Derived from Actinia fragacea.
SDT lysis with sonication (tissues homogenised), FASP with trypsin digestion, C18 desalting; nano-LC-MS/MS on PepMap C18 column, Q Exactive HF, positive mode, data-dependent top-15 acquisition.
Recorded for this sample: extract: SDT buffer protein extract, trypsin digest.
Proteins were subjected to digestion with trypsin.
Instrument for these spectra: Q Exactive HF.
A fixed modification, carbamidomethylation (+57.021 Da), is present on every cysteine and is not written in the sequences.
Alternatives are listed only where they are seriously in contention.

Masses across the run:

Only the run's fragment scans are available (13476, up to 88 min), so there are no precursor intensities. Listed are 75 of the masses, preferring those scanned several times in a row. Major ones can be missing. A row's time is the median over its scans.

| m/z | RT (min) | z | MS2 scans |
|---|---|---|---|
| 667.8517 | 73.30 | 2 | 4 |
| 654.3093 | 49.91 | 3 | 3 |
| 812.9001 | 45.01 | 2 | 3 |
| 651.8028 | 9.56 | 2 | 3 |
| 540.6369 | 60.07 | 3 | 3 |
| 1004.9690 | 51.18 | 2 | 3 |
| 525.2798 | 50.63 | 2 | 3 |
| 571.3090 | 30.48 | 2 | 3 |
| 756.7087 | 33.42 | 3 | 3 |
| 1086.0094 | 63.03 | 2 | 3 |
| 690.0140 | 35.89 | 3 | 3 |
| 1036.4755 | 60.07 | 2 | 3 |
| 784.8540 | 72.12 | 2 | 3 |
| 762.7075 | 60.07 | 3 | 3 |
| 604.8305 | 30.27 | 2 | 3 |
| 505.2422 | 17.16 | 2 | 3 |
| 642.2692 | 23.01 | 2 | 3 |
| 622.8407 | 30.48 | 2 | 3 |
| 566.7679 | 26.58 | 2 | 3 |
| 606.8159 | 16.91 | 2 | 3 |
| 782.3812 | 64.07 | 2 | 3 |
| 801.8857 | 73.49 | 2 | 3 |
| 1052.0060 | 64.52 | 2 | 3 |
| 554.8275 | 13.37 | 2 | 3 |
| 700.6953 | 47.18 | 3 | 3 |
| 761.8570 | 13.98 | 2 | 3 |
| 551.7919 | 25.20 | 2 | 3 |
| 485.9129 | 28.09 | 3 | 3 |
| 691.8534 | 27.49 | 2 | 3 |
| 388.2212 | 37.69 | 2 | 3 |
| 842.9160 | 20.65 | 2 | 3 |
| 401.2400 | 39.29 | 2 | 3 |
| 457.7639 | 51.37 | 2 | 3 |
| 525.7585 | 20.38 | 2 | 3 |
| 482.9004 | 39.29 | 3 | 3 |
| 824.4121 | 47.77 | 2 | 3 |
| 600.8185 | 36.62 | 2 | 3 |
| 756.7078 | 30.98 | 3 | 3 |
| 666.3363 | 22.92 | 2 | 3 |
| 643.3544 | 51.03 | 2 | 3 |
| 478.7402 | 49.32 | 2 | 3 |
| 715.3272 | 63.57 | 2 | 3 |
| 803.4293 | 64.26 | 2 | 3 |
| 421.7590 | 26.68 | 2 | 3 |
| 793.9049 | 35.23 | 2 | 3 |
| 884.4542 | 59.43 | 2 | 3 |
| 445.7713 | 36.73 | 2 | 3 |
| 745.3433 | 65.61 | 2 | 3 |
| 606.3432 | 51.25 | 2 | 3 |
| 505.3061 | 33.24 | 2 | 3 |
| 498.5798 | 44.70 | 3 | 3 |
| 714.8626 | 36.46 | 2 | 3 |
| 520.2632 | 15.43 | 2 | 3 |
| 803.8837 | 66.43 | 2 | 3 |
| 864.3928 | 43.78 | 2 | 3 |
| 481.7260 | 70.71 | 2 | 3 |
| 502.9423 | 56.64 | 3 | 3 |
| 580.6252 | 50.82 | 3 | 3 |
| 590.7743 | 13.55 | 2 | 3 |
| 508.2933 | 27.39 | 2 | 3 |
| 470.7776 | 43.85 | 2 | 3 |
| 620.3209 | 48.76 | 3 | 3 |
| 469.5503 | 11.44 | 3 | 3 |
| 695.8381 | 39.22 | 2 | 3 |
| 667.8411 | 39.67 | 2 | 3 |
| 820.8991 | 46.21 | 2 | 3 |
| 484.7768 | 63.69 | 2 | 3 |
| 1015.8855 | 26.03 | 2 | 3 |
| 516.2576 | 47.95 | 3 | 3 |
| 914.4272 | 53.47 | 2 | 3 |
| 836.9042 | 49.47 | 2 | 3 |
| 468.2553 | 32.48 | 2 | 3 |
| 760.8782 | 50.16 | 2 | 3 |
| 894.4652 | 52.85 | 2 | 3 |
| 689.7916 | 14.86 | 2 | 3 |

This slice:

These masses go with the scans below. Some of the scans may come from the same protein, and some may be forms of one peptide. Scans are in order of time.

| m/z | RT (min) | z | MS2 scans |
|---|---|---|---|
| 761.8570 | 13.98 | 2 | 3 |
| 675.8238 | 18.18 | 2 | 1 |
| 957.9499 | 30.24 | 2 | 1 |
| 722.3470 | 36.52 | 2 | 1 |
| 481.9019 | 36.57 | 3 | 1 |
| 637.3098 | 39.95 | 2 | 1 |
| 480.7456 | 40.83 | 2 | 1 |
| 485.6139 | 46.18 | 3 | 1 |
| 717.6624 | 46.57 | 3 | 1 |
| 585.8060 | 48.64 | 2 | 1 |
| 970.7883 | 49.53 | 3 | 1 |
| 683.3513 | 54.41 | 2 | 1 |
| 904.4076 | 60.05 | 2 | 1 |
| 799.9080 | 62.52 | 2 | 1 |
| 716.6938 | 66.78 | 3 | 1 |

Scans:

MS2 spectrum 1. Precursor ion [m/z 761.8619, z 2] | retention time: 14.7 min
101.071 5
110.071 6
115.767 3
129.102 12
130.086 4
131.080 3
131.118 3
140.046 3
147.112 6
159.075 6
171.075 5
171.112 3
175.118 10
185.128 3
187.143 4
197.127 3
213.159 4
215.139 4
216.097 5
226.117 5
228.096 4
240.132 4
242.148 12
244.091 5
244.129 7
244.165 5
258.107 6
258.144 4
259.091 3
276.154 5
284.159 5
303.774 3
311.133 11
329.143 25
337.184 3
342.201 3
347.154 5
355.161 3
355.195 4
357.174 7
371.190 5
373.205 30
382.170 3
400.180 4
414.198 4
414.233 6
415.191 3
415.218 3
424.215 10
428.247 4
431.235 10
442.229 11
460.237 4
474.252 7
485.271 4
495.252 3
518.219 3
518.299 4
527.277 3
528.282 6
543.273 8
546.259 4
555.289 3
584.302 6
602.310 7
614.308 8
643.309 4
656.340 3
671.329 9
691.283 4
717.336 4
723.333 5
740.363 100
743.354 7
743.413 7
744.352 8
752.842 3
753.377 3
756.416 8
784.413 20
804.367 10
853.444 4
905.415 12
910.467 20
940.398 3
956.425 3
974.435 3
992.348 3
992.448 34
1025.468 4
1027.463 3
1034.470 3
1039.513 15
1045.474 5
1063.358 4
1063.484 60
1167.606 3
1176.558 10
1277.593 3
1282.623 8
Fragment annotation: 147.112 y1, 276.154 y2, 373.205 y3, 474.252 y4, 602.310 y5, 717.336 y6, 804.367 y7, 905.415 y8, 992.448 y9, 1063.484 y10, 1176.558 y11, 159.075 b2, 347.154 b4, 460.237 b5, 129.102 y1-H2O, 130.086 y1-NH3, 258.144 y2-H2O, 355.195 y3-H2O, 584.302 y5-H2O, 974.435 y9-H2O, 1045.474 y10-H2O, 228.096 b3-H2O, 329.143 b4-H2O, 442.229 b5-H2O, 131.080 a2, 101.071 imm(Q)
Proposed sequence: ASSTIASTSN[Deamidated]QTPEK (confidence 0.99)
Source protein: Nuclear pore complex protein Nup153 (LOC116295703, A0A6P8HVU2, Actinia tenebrosa)

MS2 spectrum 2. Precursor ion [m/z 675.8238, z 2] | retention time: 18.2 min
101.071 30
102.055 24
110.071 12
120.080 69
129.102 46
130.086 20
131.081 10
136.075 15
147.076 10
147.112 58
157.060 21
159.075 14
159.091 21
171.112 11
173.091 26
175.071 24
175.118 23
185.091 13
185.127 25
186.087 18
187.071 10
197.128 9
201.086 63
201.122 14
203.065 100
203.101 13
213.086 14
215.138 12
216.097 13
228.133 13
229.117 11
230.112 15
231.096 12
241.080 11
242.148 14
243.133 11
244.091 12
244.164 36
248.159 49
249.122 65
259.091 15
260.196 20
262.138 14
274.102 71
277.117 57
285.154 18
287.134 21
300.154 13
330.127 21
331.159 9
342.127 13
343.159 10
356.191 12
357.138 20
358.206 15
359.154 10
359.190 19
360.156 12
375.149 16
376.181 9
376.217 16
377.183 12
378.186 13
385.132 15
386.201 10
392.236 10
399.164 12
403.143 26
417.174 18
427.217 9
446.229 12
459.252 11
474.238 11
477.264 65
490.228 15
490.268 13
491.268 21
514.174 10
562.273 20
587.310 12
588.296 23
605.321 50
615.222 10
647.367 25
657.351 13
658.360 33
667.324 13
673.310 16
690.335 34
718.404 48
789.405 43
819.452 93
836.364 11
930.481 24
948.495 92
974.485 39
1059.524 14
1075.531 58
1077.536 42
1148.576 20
Fragment annotation: 147.112 y1, 248.159 y2, 376.217 y3, 477.264 y4, 605.321 y5, 718.404 y6, 819.452 y7, 948.495 y8, 1077.536 y9, 1148.576 y10, 203.065 b2, 274.102 b3, 403.143 b4, 129.102 y1-H2O, 130.086 y1-NH3, 358.206 y3-H2O, 359.190 y3-NH3, 459.252 y4-H2O, 587.310 y5-H2O, 588.296 y5-NH3, 930.481 y8-H2O, 1059.524 y9-H2O, 385.132 b4-H2O, 514.174 b5-H2O, 615.222 b6-H2O, 175.071 a2, 375.149 a4, 330.127 int(AEE), 331.159 int(TQT), 101.071 imm(Q), 102.055 imm(E)
Proposed sequence: SDAEETLQTQTK (confidence 0.99)
Source protein: Early endosome antigen 1-like (LOC116305142, A0A6P8IUA8, Actinia tenebrosa)

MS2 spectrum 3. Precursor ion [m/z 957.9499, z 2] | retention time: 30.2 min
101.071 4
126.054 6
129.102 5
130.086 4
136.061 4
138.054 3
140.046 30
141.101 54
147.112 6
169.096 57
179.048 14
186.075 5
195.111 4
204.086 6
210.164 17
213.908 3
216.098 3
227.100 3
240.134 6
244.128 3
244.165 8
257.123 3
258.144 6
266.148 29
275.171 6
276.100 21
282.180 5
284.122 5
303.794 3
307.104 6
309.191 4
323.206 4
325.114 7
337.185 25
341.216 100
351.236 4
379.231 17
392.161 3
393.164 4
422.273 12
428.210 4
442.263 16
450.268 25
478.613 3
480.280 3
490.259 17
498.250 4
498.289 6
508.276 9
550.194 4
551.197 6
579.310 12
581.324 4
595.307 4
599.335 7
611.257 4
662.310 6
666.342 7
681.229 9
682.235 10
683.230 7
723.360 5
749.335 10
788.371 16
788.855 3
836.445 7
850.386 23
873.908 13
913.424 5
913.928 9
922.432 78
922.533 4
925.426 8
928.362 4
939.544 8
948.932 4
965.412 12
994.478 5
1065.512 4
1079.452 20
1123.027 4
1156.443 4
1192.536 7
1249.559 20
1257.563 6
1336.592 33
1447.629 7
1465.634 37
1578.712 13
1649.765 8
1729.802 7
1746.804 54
Fragment annotation: 147.112 y1, 275.171 y2, 490.259 y4, 662.310 y6, 749.335 y7, 850.386 y8, 965.412 y9, 1079.452 y10, 1192.536 y11, 1249.559 y12, 1336.592 y13, 1465.634 y14, 1578.712 y15, 1649.765 y16, 1746.804 y17, 873.908 y17++, 922.432 y18++, 169.096 b2, 266.148 b3, 337.185 b4, 450.268 b5, 579.310 b6, 666.342 b7, 723.360 b8, 836.445 b9, 1065.512 b11, 129.102 y1-H2O, 130.086 y1-NH3, 258.144 y2-NH3, 1447.629 y14-H2O, 913.424 y18-H2O++, 141.101 a2, 309.191 a4, 422.273 a5, 195.111 int(PP), 216.098 int(SQ), 257.123 int(QQ), 282.180 int(PAI), 379.231 int(PPAI), 498.250 int(PAIES), 508.276 int(PPAIE), 595.307 int(PPAIES), 101.071 imm(Q), 913.928 y18-H2O++ 13C
Proposed sequence: APPAIESGLNDTSGDSQQK (confidence 0.90)
Source protein: Nuclear pore complex protein Nup153 (LOC116295703, A0A6P8HVU2, Actinia tenebrosa)

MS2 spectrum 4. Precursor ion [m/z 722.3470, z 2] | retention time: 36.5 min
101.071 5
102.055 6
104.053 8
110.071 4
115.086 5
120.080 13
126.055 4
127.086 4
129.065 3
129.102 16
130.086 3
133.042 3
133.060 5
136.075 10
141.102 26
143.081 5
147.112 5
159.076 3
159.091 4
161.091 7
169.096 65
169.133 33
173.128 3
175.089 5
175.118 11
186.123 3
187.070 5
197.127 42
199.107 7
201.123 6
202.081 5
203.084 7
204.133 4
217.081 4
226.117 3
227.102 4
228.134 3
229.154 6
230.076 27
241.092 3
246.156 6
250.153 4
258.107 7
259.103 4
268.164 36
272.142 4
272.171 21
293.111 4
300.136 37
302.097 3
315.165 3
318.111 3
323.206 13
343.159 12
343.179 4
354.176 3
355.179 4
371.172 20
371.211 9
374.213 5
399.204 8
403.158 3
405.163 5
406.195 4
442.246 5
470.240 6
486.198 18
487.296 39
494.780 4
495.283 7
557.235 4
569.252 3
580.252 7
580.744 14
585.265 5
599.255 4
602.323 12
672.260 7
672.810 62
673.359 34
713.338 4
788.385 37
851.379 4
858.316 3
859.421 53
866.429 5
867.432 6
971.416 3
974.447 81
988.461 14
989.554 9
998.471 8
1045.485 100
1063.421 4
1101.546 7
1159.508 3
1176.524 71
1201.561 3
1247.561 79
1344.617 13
Fragment annotation: 175.118 y1, 246.156 y2, 374.213 y3, 487.296 y4, 602.323 y5, 673.359 y6, 788.385 y7, 859.421 y8, 974.447 y9, 1045.485 y10, 1176.524 y11, 1247.561 y12, 1344.617 y13, 672.810 y13++, 197.127 b2, 268.164 b3, 399.204 b4, 470.240 b5, 585.265 b6, 1159.508 y11-NH3, 580.252 y11-NH3++, 250.153 b3-H2O, 169.133 a2, 371.211 a4, 442.246 a5, 713.338 precursor-H2O++, 141.102 int(PA-CO), 159.076 int(AD-CO), 169.096 int(PA), 175.089 int(AM-CO), 187.070 int(AD), 203.084 int(AM), 258.107 int(ADA), 300.136 int(PAM), 302.097 int(DAD), 318.111 int(MAD), 371.172 int(PAMA), 486.198 int(PAMAD), 557.235 int(PAMADA), 101.071 imm(Q), 104.053 imm(M)
Proposed sequence: VPAMADADADLQAR (confidence 0.99)
Source protein: Charged multivesicular body protein 2a-like (LOC116297379, A0A6P8I1Q4, Actinia tenebrosa)

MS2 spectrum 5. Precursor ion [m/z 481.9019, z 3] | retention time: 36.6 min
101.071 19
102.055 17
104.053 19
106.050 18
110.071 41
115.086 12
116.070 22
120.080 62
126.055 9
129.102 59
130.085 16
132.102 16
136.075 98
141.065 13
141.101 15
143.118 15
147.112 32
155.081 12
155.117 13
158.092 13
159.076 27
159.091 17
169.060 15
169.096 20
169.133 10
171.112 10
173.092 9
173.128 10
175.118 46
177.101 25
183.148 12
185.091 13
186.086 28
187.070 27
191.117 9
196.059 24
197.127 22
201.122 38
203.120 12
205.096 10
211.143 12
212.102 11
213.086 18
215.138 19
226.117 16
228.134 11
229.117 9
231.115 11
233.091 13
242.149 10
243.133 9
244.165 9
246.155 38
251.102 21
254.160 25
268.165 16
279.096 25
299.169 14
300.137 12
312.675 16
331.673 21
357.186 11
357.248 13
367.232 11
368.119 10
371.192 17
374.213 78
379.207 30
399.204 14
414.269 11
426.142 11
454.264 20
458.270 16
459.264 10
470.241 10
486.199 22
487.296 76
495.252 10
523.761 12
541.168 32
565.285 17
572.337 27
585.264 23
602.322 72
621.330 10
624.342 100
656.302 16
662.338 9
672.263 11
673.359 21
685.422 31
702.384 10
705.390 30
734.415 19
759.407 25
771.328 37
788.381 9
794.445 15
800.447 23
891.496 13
Same neutral mass as scan 4, in a different charge state and at about the same time. Shared peaks include that scan's b6, y1, y2, y3, y4, y5, y6 and y7.
Fragment annotation: 175.118 y1, 246.155 y2, 374.213 y3, 487.296 y4, 602.322 y5, 673.359 y6, 788.381 y7, 197.127 b2, 268.165 b3, 399.204 b4, 470.241 b5, 585.264 b6, 656.302 b7, 771.328 b8, 158.092 y1-NH3, 357.186 y3-NH3, 169.133 a2, 300.137 int(PAM), 486.199 int(PAMAD), 101.071 imm(Q), 104.053 imm(M)
Proposed sequence: VPAMADADADLQAR (confidence 0.99)
Source protein: Charged multivesicular body protein 2a-like (LOC116297379, A0A6P8I1Q4, Actinia tenebrosa)

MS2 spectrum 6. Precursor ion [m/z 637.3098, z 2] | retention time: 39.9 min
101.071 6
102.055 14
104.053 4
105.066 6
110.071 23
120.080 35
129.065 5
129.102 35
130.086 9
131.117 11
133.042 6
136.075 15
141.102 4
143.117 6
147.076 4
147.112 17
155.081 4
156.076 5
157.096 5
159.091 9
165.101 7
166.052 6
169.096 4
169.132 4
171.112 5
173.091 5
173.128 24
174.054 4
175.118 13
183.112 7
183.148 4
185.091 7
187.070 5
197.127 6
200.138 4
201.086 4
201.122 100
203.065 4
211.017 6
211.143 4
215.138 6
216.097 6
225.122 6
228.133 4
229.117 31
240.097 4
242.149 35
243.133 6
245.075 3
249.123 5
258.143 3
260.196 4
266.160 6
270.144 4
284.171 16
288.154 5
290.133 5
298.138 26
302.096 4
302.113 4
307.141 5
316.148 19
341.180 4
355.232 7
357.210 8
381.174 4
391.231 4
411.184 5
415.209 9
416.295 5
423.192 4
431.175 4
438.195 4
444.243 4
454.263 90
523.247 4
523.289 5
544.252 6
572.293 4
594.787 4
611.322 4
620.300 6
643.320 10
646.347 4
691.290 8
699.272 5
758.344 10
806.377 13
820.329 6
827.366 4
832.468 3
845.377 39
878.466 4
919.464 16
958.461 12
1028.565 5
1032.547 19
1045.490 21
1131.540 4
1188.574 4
Fragment annotation: 147.112 y1, 284.171 y2, 415.209 y3, 544.252 y4, 643.320 y5, 758.344 y6, 845.377 y7, 423.192 y7++, 958.461 y8, 1045.490 y9, 523.247 y9++, 229.117 b2, 316.148 b3, 129.102 y1-H2O, 130.086 y1-NH3, 266.160 y2-H2O, 827.366 y7-H2O, 298.138 b3-H2O, 201.122 a2, 288.154 a3, 431.175 int(SDVE), 102.055 imm(E), 104.053 imm(M), 110.071 imm(H)
Proposed sequence: DLSLSDVEMHK (confidence 0.99)
Source protein: a variant or close relative of Uncharacterized protein LOC116292849 (LOC116292849, A0A6P8HTP1, Actinia tenebrosa)

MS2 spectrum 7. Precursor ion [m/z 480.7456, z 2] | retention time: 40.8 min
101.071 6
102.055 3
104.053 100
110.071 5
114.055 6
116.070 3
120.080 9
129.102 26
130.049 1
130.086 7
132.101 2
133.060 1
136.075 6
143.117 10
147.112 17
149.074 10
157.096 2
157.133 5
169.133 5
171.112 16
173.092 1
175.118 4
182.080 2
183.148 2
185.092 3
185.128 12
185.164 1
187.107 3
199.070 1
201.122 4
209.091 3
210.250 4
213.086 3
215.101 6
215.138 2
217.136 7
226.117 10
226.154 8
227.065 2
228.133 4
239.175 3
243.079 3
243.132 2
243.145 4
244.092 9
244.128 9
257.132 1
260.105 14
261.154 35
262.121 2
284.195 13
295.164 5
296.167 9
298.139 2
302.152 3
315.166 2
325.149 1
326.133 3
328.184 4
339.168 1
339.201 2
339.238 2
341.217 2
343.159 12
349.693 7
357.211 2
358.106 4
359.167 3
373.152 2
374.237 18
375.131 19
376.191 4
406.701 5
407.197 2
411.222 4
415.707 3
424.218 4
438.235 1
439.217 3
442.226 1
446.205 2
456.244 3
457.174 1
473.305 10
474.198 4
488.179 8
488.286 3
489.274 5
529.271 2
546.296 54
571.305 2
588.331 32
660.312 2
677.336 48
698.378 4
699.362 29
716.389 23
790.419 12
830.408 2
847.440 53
Fragment annotation: 147.112 y1, 261.154 y2, 374.237 y3, 473.305 y4, 588.331 y5, 716.389 y6, 424.218 y7++, 114.055 b1, 373.152 b3, 488.179 b4, 129.102 y1-H2O, 130.086 y1-NH3, 243.145 y2-H2O, 244.128 y2-NH3, 357.211 y3-NH3, 571.305 y5-NH3, 698.378 y6-H2O, 699.362 y6-NH3, 349.693 y6-H2O++, 830.408 y7-NH3, 415.707 y7-NH3++, 187.107 int(DV-CO), 215.101 int(DV), 228.133 int(IN), 244.092 int(QD), 260.105 int(MQ), 328.184 int(DVI), 343.159 int(QDV), 375.131 int(MQD), 442.226 int(DVIN), 456.244 int(QDVI), 474.198 int(MQDV), 101.071 imm(Q), 104.053 imm(M)
Proposed sequence: [Acetyl]-AMQDVINK (confidence 0.99)
Source protein: Ubiquitin-like-conjugating enzyme ATG3 (LOC116295501, A0A6P8I2R6, Actinia tenebrosa)
Another precursor seems to contribute: IGLMGLNSR, 2+, precursor 480.77. Ions: 171.112 b2, 175.118 y1, 284.195 b3, 376.191 y3, 489.274 y4, 546.296 y5, 677.336 y6, 790.419 y7, 847.440 y8

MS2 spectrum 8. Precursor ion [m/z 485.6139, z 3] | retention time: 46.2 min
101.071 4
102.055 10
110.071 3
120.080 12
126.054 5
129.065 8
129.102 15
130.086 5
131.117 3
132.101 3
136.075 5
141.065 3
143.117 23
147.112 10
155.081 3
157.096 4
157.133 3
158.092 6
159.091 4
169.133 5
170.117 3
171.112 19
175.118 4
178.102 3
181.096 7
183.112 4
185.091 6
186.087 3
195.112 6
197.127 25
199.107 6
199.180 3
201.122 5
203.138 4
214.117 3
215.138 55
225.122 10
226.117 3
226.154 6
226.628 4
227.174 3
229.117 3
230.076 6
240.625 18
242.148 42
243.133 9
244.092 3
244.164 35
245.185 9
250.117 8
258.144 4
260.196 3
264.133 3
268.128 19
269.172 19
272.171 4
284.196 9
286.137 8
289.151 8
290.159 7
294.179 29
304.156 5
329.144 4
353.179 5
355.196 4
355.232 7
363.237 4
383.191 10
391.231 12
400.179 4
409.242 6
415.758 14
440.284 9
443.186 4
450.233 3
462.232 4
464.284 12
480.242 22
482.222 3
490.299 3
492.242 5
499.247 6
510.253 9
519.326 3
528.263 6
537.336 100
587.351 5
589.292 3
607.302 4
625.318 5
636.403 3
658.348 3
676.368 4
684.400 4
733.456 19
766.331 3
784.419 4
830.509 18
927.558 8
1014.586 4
Fragment annotation: 147.112 y1, 244.164 y2, 440.284 y4, 537.336 y5, 269.172 y5++, 636.403 y6, 733.456 y7, 830.509 y8, 415.758 y8++, 927.558 y9, 464.284 y9++, 1014.586 y10, 243.133 b2, 528.263 b5, 625.318 b6, 129.102 y1-H2O, 130.086 y1-NH3, 226.154 y2-H2O, 225.122 b2-H2O, 510.253 b5-H2O, 607.302 b6-H2O, 102.055 a1, 215.138 a2, 268.128 int(PTS-H2O), 286.137 int(PTS), 294.179 int(PPV), 383.191 int(PTSP), 391.231 int(PPPV), 480.242 int(PTSPP), 490.299 int(PVPPV), 587.351 int(PPVPPV)
Proposed sequence: EIPTSPPPVPPVPK (confidence 0.99)
Source protein: Dihydrolipoyllysine-residue succinyltransferase component of 2-oxoglutarate dehydrogenase complex, mitochondrial (LOC116303830, A0A6P8ISU4, Actinia tenebrosa)

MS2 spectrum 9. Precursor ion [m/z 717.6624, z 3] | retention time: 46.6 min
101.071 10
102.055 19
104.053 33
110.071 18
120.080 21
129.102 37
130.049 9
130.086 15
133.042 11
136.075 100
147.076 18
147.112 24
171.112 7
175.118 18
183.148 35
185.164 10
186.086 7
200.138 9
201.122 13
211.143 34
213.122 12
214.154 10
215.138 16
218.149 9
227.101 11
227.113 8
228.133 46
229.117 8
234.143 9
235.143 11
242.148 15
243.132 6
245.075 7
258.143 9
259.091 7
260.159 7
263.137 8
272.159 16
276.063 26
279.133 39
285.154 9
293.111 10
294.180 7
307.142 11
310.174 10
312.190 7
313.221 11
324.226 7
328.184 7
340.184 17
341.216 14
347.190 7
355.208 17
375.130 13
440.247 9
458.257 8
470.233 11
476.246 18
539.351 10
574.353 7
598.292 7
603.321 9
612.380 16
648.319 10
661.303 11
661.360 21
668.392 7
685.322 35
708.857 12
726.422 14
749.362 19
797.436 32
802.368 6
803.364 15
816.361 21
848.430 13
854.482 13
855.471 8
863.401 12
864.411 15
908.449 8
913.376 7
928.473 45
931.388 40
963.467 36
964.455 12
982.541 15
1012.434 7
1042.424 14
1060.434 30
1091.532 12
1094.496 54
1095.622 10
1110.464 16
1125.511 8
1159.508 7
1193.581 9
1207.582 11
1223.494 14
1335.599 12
Fragment annotation: 147.112 y1, 218.149 y2, 355.208 y3, 470.233 y4, 598.292 y5, 685.322 y6, 816.361 y7, 931.388 y8, 1060.434 y9, 1223.494 y10, 539.351 b5, 668.392 b6, 797.436 b7, 928.473 b8, 1091.532 b9, 1335.599 b11, 129.102 y1-H2O, 130.086 y1-NH3, 200.138 y2-H2O, 201.122 y2-NH3, 913.376 y8-H2O, 1042.424 y9-H2O, 294.180 int(PLT-H2O), 312.190 int(PLT), 101.071 imm(Q), 102.055 imm(E), 104.053 imm(M), 110.071 imm(H), 136.075 imm(Y)
Proposed sequence: KPLTVEEMYEDMSQDHAK (confidence 0.99)
Source protein: Ubiquitin-like-conjugating enzyme ATG3 (LOC116295501, A0A6P8I2R6, Actinia tenebrosa)

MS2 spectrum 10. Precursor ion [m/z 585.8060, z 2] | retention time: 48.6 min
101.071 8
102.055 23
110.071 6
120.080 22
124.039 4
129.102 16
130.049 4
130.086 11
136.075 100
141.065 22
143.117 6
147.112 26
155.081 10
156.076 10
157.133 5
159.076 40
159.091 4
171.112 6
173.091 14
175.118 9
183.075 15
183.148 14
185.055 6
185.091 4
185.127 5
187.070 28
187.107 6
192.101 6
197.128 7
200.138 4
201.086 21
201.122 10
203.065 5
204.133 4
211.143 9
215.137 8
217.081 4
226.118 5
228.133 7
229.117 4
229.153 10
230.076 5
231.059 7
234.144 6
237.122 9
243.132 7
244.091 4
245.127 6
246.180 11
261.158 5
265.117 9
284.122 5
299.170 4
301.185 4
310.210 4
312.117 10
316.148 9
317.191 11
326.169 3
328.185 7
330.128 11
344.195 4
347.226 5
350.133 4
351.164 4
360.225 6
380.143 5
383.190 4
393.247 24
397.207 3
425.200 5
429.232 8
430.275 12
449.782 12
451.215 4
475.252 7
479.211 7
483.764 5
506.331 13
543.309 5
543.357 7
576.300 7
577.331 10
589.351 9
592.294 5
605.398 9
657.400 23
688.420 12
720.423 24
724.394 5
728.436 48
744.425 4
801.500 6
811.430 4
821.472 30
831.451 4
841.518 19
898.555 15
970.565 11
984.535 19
Fragment annotation: 147.112 y1, 246.180 y2, 393.247 y3, 506.331 y4, 605.398 y5, 720.423 y6, 821.472 y7, 984.535 y8, 187.070 b2, 350.133 b3, 129.102 y1-H2O, 130.086 y1-NH3, 229.153 y2-NH3, 483.764 y8-H2O++, 159.076 a2, 316.148 int(TDV), 328.185 int(DVI), 360.225 int(VIF), 380.143 int(YTD), 429.232 int(TDVI), 475.252 int(DVIF), 479.211 int(YTDV), 102.055 imm(E), 120.080 imm(F), 136.075 imm(Y)
Proposed sequence: GEYTDVIFVK (confidence 0.99)
Source protein: Thioredoxin (LOC116302669, A0A6P8IM54, Actinia tenebrosa)

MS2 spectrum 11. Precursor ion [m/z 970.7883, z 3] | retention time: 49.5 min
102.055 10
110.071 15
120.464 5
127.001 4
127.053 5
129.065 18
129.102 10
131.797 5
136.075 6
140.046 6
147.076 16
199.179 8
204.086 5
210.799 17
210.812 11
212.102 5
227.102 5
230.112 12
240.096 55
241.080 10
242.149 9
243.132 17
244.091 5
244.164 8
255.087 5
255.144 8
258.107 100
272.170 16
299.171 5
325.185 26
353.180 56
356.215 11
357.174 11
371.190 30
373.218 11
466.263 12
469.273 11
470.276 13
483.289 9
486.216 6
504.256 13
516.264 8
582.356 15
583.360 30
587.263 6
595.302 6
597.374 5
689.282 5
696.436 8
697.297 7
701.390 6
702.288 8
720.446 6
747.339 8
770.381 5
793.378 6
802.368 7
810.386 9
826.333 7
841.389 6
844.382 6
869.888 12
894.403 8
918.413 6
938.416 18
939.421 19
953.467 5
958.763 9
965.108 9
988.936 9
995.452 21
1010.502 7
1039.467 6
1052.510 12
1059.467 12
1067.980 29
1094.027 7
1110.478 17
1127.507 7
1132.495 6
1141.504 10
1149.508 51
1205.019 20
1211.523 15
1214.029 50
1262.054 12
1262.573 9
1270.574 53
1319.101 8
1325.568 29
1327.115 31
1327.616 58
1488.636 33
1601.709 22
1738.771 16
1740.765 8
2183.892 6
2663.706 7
Fragment annotation: 272.170 y2, 373.218 y3, 504.256 y4, 747.339 y6, 894.403 y7, 995.452 y8, 1110.478 y9, 1211.523 y10, 1325.568 y11, 1488.636 y12, 1601.709 y13, 1738.771 y14, 869.888 y14++, 938.416 y15++, 988.936 y16++, 1039.467 y17++, 1067.980 y18++, 1149.508 y19++, 1214.029 y20++, 1270.574 y21++, 1327.115 y22++, 258.107 b2, 371.190 b3, 793.378 b13++, 255.144 y2-NH3, 1059.467 y18-NH3++, 1205.019 y20-H2O++, 1262.054 y21-NH3++, 240.096 b2-H2O, 241.080 b2-NH3, 353.180 b3-H2O, 466.263 b4-H2O, 595.302 b5-H2O, 841.389 b14-H2O++, 102.055 a1, 230.112 a2, 965.108 precursor-NH3+++, 242.149 int(QI), 243.132 int(LE), 244.091 int(NE), 356.215 int(ILE), 110.071 imm(H), 136.075 imm(Y), 1327.616 y22++ 13C
Proposed sequence: EQILEYGTTHHIYNTDTFNEMTPR (confidence 0.99)
Source protein: Alpha-N-acetylglucosaminidase (LOC116304740, A0A6P8IWN3, Actinia tenebrosa)

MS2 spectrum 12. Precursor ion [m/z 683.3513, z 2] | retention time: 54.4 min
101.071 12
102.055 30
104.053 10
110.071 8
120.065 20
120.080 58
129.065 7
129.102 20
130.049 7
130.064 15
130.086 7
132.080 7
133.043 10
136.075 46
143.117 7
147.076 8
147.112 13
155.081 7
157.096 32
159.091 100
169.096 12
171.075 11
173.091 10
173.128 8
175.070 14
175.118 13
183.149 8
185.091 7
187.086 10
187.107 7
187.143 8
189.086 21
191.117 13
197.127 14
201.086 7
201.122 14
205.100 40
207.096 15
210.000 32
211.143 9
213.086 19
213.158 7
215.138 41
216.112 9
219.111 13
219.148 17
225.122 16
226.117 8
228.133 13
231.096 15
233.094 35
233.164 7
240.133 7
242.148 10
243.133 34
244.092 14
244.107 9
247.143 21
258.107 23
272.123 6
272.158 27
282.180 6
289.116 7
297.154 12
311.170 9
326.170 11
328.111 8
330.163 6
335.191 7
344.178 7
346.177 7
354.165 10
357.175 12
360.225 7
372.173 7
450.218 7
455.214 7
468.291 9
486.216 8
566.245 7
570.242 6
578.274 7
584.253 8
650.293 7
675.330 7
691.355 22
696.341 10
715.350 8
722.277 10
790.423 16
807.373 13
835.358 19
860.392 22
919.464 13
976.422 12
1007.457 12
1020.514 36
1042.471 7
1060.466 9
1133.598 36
Fragment annotation: 147.112 y1, 335.191 y3, 450.218 y4, 578.274 y5, 691.355 y6, 790.423 y7, 919.464 y8, 1020.514 y9, 1133.598 y10, 233.094 b2, 346.177 b3, 675.330 b6, 129.102 y1-H2O, 130.086 y1-NH3, 205.100 a2, 101.071 imm(Q), 102.055 imm(E), 104.053 imm(M)
Proposed sequence: TMLTEVLQDSTK (confidence 0.99)
Source protein: Myosin-11-like (LOC116299335, A0A6P8IDX2, Actinia tenebrosa)

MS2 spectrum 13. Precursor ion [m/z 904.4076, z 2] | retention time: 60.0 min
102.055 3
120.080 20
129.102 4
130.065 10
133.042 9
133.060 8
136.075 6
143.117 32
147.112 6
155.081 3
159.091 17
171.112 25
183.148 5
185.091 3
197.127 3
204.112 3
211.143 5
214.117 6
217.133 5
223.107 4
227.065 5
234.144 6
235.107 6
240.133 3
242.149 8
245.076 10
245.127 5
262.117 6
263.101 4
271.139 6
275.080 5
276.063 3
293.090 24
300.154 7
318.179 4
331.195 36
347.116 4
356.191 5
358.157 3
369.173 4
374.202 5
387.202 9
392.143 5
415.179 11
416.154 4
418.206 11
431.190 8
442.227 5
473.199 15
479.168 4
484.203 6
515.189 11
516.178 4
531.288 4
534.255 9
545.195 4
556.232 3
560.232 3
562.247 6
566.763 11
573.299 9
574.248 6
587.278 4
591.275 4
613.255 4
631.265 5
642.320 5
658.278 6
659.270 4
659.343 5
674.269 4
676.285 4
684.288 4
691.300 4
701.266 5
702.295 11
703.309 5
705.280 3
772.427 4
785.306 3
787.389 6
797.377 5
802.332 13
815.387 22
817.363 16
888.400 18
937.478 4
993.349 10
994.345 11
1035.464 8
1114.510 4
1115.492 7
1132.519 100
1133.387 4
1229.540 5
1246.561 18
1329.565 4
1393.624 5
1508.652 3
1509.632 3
Fragment annotation: 147.112 y1, 234.144 y2, 331.195 y3, 573.299 y5, 817.363 y7, 888.400 y8, 1035.464 y9, 1132.519 y10, 566.763 y10++, 1246.561 y11, 1393.624 y12, 1508.652 y13, 171.112 b2, 300.154 b3, 415.179 b4, 562.247 b5, 676.285 b6, 129.102 y1-H2O, 442.227 y4-NH3, 1114.510 y10-H2O, 1115.492 y10-NH3, 1229.540 y11-NH3, 658.278 b6-H2O, 659.270 b6-NH3, 143.117 a2, 534.255 a5, 185.091 int(PS), 217.133 int(PF-CO), 227.065 int(ED-H2O), 235.107 int(DF-CO), 245.076 int(ED), 245.127 int(PF), 262.117 int(FN), 263.101 int(DF), 358.157 int(IED), 392.143 int(EDF), 431.190 int(PFAD), 560.232 int(PFADE), 674.269 int(PFADEN), 102.055 imm(E), 120.080 imm(F)
Proposed sequence: GIEDFNPFADENQPSK (confidence 0.99)
Source protein: Secretory carrier-associated membrane protein (LOC116299979, A0A6P8IDT1, Actinia tenebrosa)

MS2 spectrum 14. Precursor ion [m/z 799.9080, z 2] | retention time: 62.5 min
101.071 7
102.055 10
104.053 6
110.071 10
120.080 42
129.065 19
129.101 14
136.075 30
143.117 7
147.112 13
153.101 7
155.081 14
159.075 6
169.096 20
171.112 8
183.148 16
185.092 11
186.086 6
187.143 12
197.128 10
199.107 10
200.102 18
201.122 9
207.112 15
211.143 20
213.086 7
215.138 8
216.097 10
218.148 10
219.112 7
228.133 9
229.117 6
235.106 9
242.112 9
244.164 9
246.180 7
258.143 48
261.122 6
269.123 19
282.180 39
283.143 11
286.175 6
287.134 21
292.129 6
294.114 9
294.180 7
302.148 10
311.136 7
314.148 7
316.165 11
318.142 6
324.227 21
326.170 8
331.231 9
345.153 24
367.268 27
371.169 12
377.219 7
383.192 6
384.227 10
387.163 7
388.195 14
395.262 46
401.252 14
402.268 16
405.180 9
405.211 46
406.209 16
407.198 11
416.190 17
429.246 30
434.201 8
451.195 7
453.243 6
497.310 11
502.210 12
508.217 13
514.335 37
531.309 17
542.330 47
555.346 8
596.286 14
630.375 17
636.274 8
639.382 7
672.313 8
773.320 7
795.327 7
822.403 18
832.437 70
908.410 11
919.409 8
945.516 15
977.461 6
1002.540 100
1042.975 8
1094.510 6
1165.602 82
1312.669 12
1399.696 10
Fragment annotation: 147.112 y1, 218.148 y2, 331.231 y3, 402.268 y4, 531.309 y5, 630.375 y6, 832.437 y8, 945.516 y9, 1002.540 y10, 1165.602 y11, 1312.669 y12, 1399.696 y13, 129.065 b2, 200.102 b3, 287.134 b4, 434.201 b5, 129.101 y1-H2O, 201.122 y2-NH3, 269.123 b4-H2O, 416.190 b5-H2O, 636.274 b7-H2O, 101.071 a2, 406.209 a5, 216.097 int(GAS), 258.143 int(GIS), 102.055 imm(E), 120.080 imm(F), 136.075 imm(Y)
Proposed sequence: AGASFYGISDVEALAK (confidence 0.99)
Source protein: Uncharacterized protein LOC116297910 (LOC116297910, A0A6P8I3Q6, Actinia tenebrosa)

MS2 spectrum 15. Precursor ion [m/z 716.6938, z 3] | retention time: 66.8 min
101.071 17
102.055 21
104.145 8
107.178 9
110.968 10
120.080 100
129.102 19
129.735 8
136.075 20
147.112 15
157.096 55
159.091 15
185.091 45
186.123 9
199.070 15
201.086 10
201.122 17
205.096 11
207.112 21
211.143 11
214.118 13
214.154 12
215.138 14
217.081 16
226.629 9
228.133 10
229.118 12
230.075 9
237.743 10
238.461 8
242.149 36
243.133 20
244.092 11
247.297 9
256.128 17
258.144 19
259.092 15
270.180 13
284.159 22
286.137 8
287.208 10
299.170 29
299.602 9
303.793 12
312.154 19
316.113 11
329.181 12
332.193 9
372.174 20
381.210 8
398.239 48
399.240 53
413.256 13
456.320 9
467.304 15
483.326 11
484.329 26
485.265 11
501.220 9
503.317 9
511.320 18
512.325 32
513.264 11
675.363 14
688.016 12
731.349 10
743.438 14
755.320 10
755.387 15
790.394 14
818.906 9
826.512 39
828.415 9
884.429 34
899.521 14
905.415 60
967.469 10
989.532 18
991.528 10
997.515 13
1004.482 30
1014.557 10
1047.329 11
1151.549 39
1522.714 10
Fragment annotation: 147.112 y1, 503.317 y4, 675.363 y6, 790.394 y7, 905.415 y8, 1004.482 y9, 1151.549 y10, 1522.714 y13, 185.091 b2, 256.128 b3, 513.264 b6, 755.387 b8, 884.429 b9, 997.515 b10, 129.102 y1-H2O, 258.144 y2-H2O, 329.181 y6-H2O++, 157.096 a2, 228.133 a3, 485.265 a6, 372.174 int(IEE), 102.055 imm(E), 120.080 imm(F)
Proposed sequence: SPASGIIEELFVDDGDKVEK (confidence 0.99)
Source protein: Dihydrolipoyllysine-residue succinyltransferase component of 2-oxoglutarate dehydrogenase complex, mitochondrial (LOC116303830, A0A6P8ISU4, Actinia tenebrosa)

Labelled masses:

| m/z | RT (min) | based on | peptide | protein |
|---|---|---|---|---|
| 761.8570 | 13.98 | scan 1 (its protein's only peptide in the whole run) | ASSTIASTSN[Deamidated]QTPEK | Nuclear pore complex protein Nup153 (A0A6P8HVU2) (rests on one peptide) |
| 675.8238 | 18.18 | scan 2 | SDAEETLQTQTK | Early endosome antigen 1-like (A0A6P8IUA8) |
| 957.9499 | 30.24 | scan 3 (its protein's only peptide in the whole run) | APPAIESGLNDTSGDSQQK | Nuclear pore complex protein Nup153 (A0A6P8HVU2) (rests on one peptide) |
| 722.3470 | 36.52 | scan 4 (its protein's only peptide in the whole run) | VPAMADADADLQAR | Charged multivesicular body protein 2a-like (A0A6P8I1Q4) (rests on one peptide) |
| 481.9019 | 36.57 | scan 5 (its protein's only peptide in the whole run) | VPAMADADADLQAR | Charged multivesicular body protein 2a-like (A0A6P8I1Q4) (rests on one peptide) |
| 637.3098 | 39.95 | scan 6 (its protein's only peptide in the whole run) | DLSLSDVEMHK | a variant or close relative of Uncharacterized protein LOC116292849 (A0A6P8HTP1) (rests on one peptide) |
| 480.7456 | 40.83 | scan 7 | [Acetyl]-AMQDVINK | Ubiquitin-like-conjugating enzyme ATG3 (A0A6P8I2R6) |
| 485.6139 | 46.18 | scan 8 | EIPTSPPPVPPVPK | Dihydrolipoyllysine-residue succinyltransferase component of 2-oxoglutarate dehydrogenase complex, mitochondrial (A0A6P8ISU4) |
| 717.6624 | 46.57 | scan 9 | KPLTVEEMYEDMSQDHAK | Ubiquitin-like-conjugating enzyme ATG3 (A0A6P8I2R6) |
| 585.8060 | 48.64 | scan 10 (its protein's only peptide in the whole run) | GEYTDVIFVK | Thioredoxin (A0A6P8IM54) (rests on one peptide) |
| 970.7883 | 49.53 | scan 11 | EQILEYGTTHHIYNTDTFNEMTPR | Alpha-N-acetylglucosaminidase (A0A6P8IWN3) |
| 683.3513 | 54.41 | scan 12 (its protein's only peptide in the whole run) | TMLTEVLQDSTK | Myosin-11-like (A0A6P8IDX2) (rests on one peptide) |
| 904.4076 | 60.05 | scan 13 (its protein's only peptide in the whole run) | GIEDFNPFADENQPSK | Secretory carrier-associated membrane protein (A0A6P8IDT1) (rests on one peptide) |
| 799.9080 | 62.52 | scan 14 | AGASFYGISDVEALAK | Uncharacterized protein LOC116297910 (A0A6P8I3Q6) |
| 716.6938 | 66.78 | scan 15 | SPASGIIEELFVDDGDKVEK | Dihydrolipoyllysine-residue succinyltransferase component of 2-oxoglutarate dehydrogenase complex, mitochondrial (A0A6P8ISU4) |

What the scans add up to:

- Scans 1 and 3: 2 peptides of Nuclear pore complex protein Nup153 (LOC116295703, A0A6P8HVU2, Actinia tenebrosa). These scans cover residues 596-610 and 1070-1088 of its 1560 residues.
- Scans 7 and 9: 2 peptides of Ubiquitin-like-conjugating enzyme ATG3 (LOC116295501, A0A6P8I2R6, Actinia tenebrosa). These scans cover residues 2-9 and 235-252 of its 323 residues.
- Scans 8 and 15: 2 peptides of Dihydrolipoyllysine-residue succinyltransferase component of 2-oxoglutarate dehydrogenase complex, mitochondrial (LOC116303830, A0A6P8ISU4, Actinia tenebrosa). These scans cover residues 132-151 and 202-215 of its 478 residues.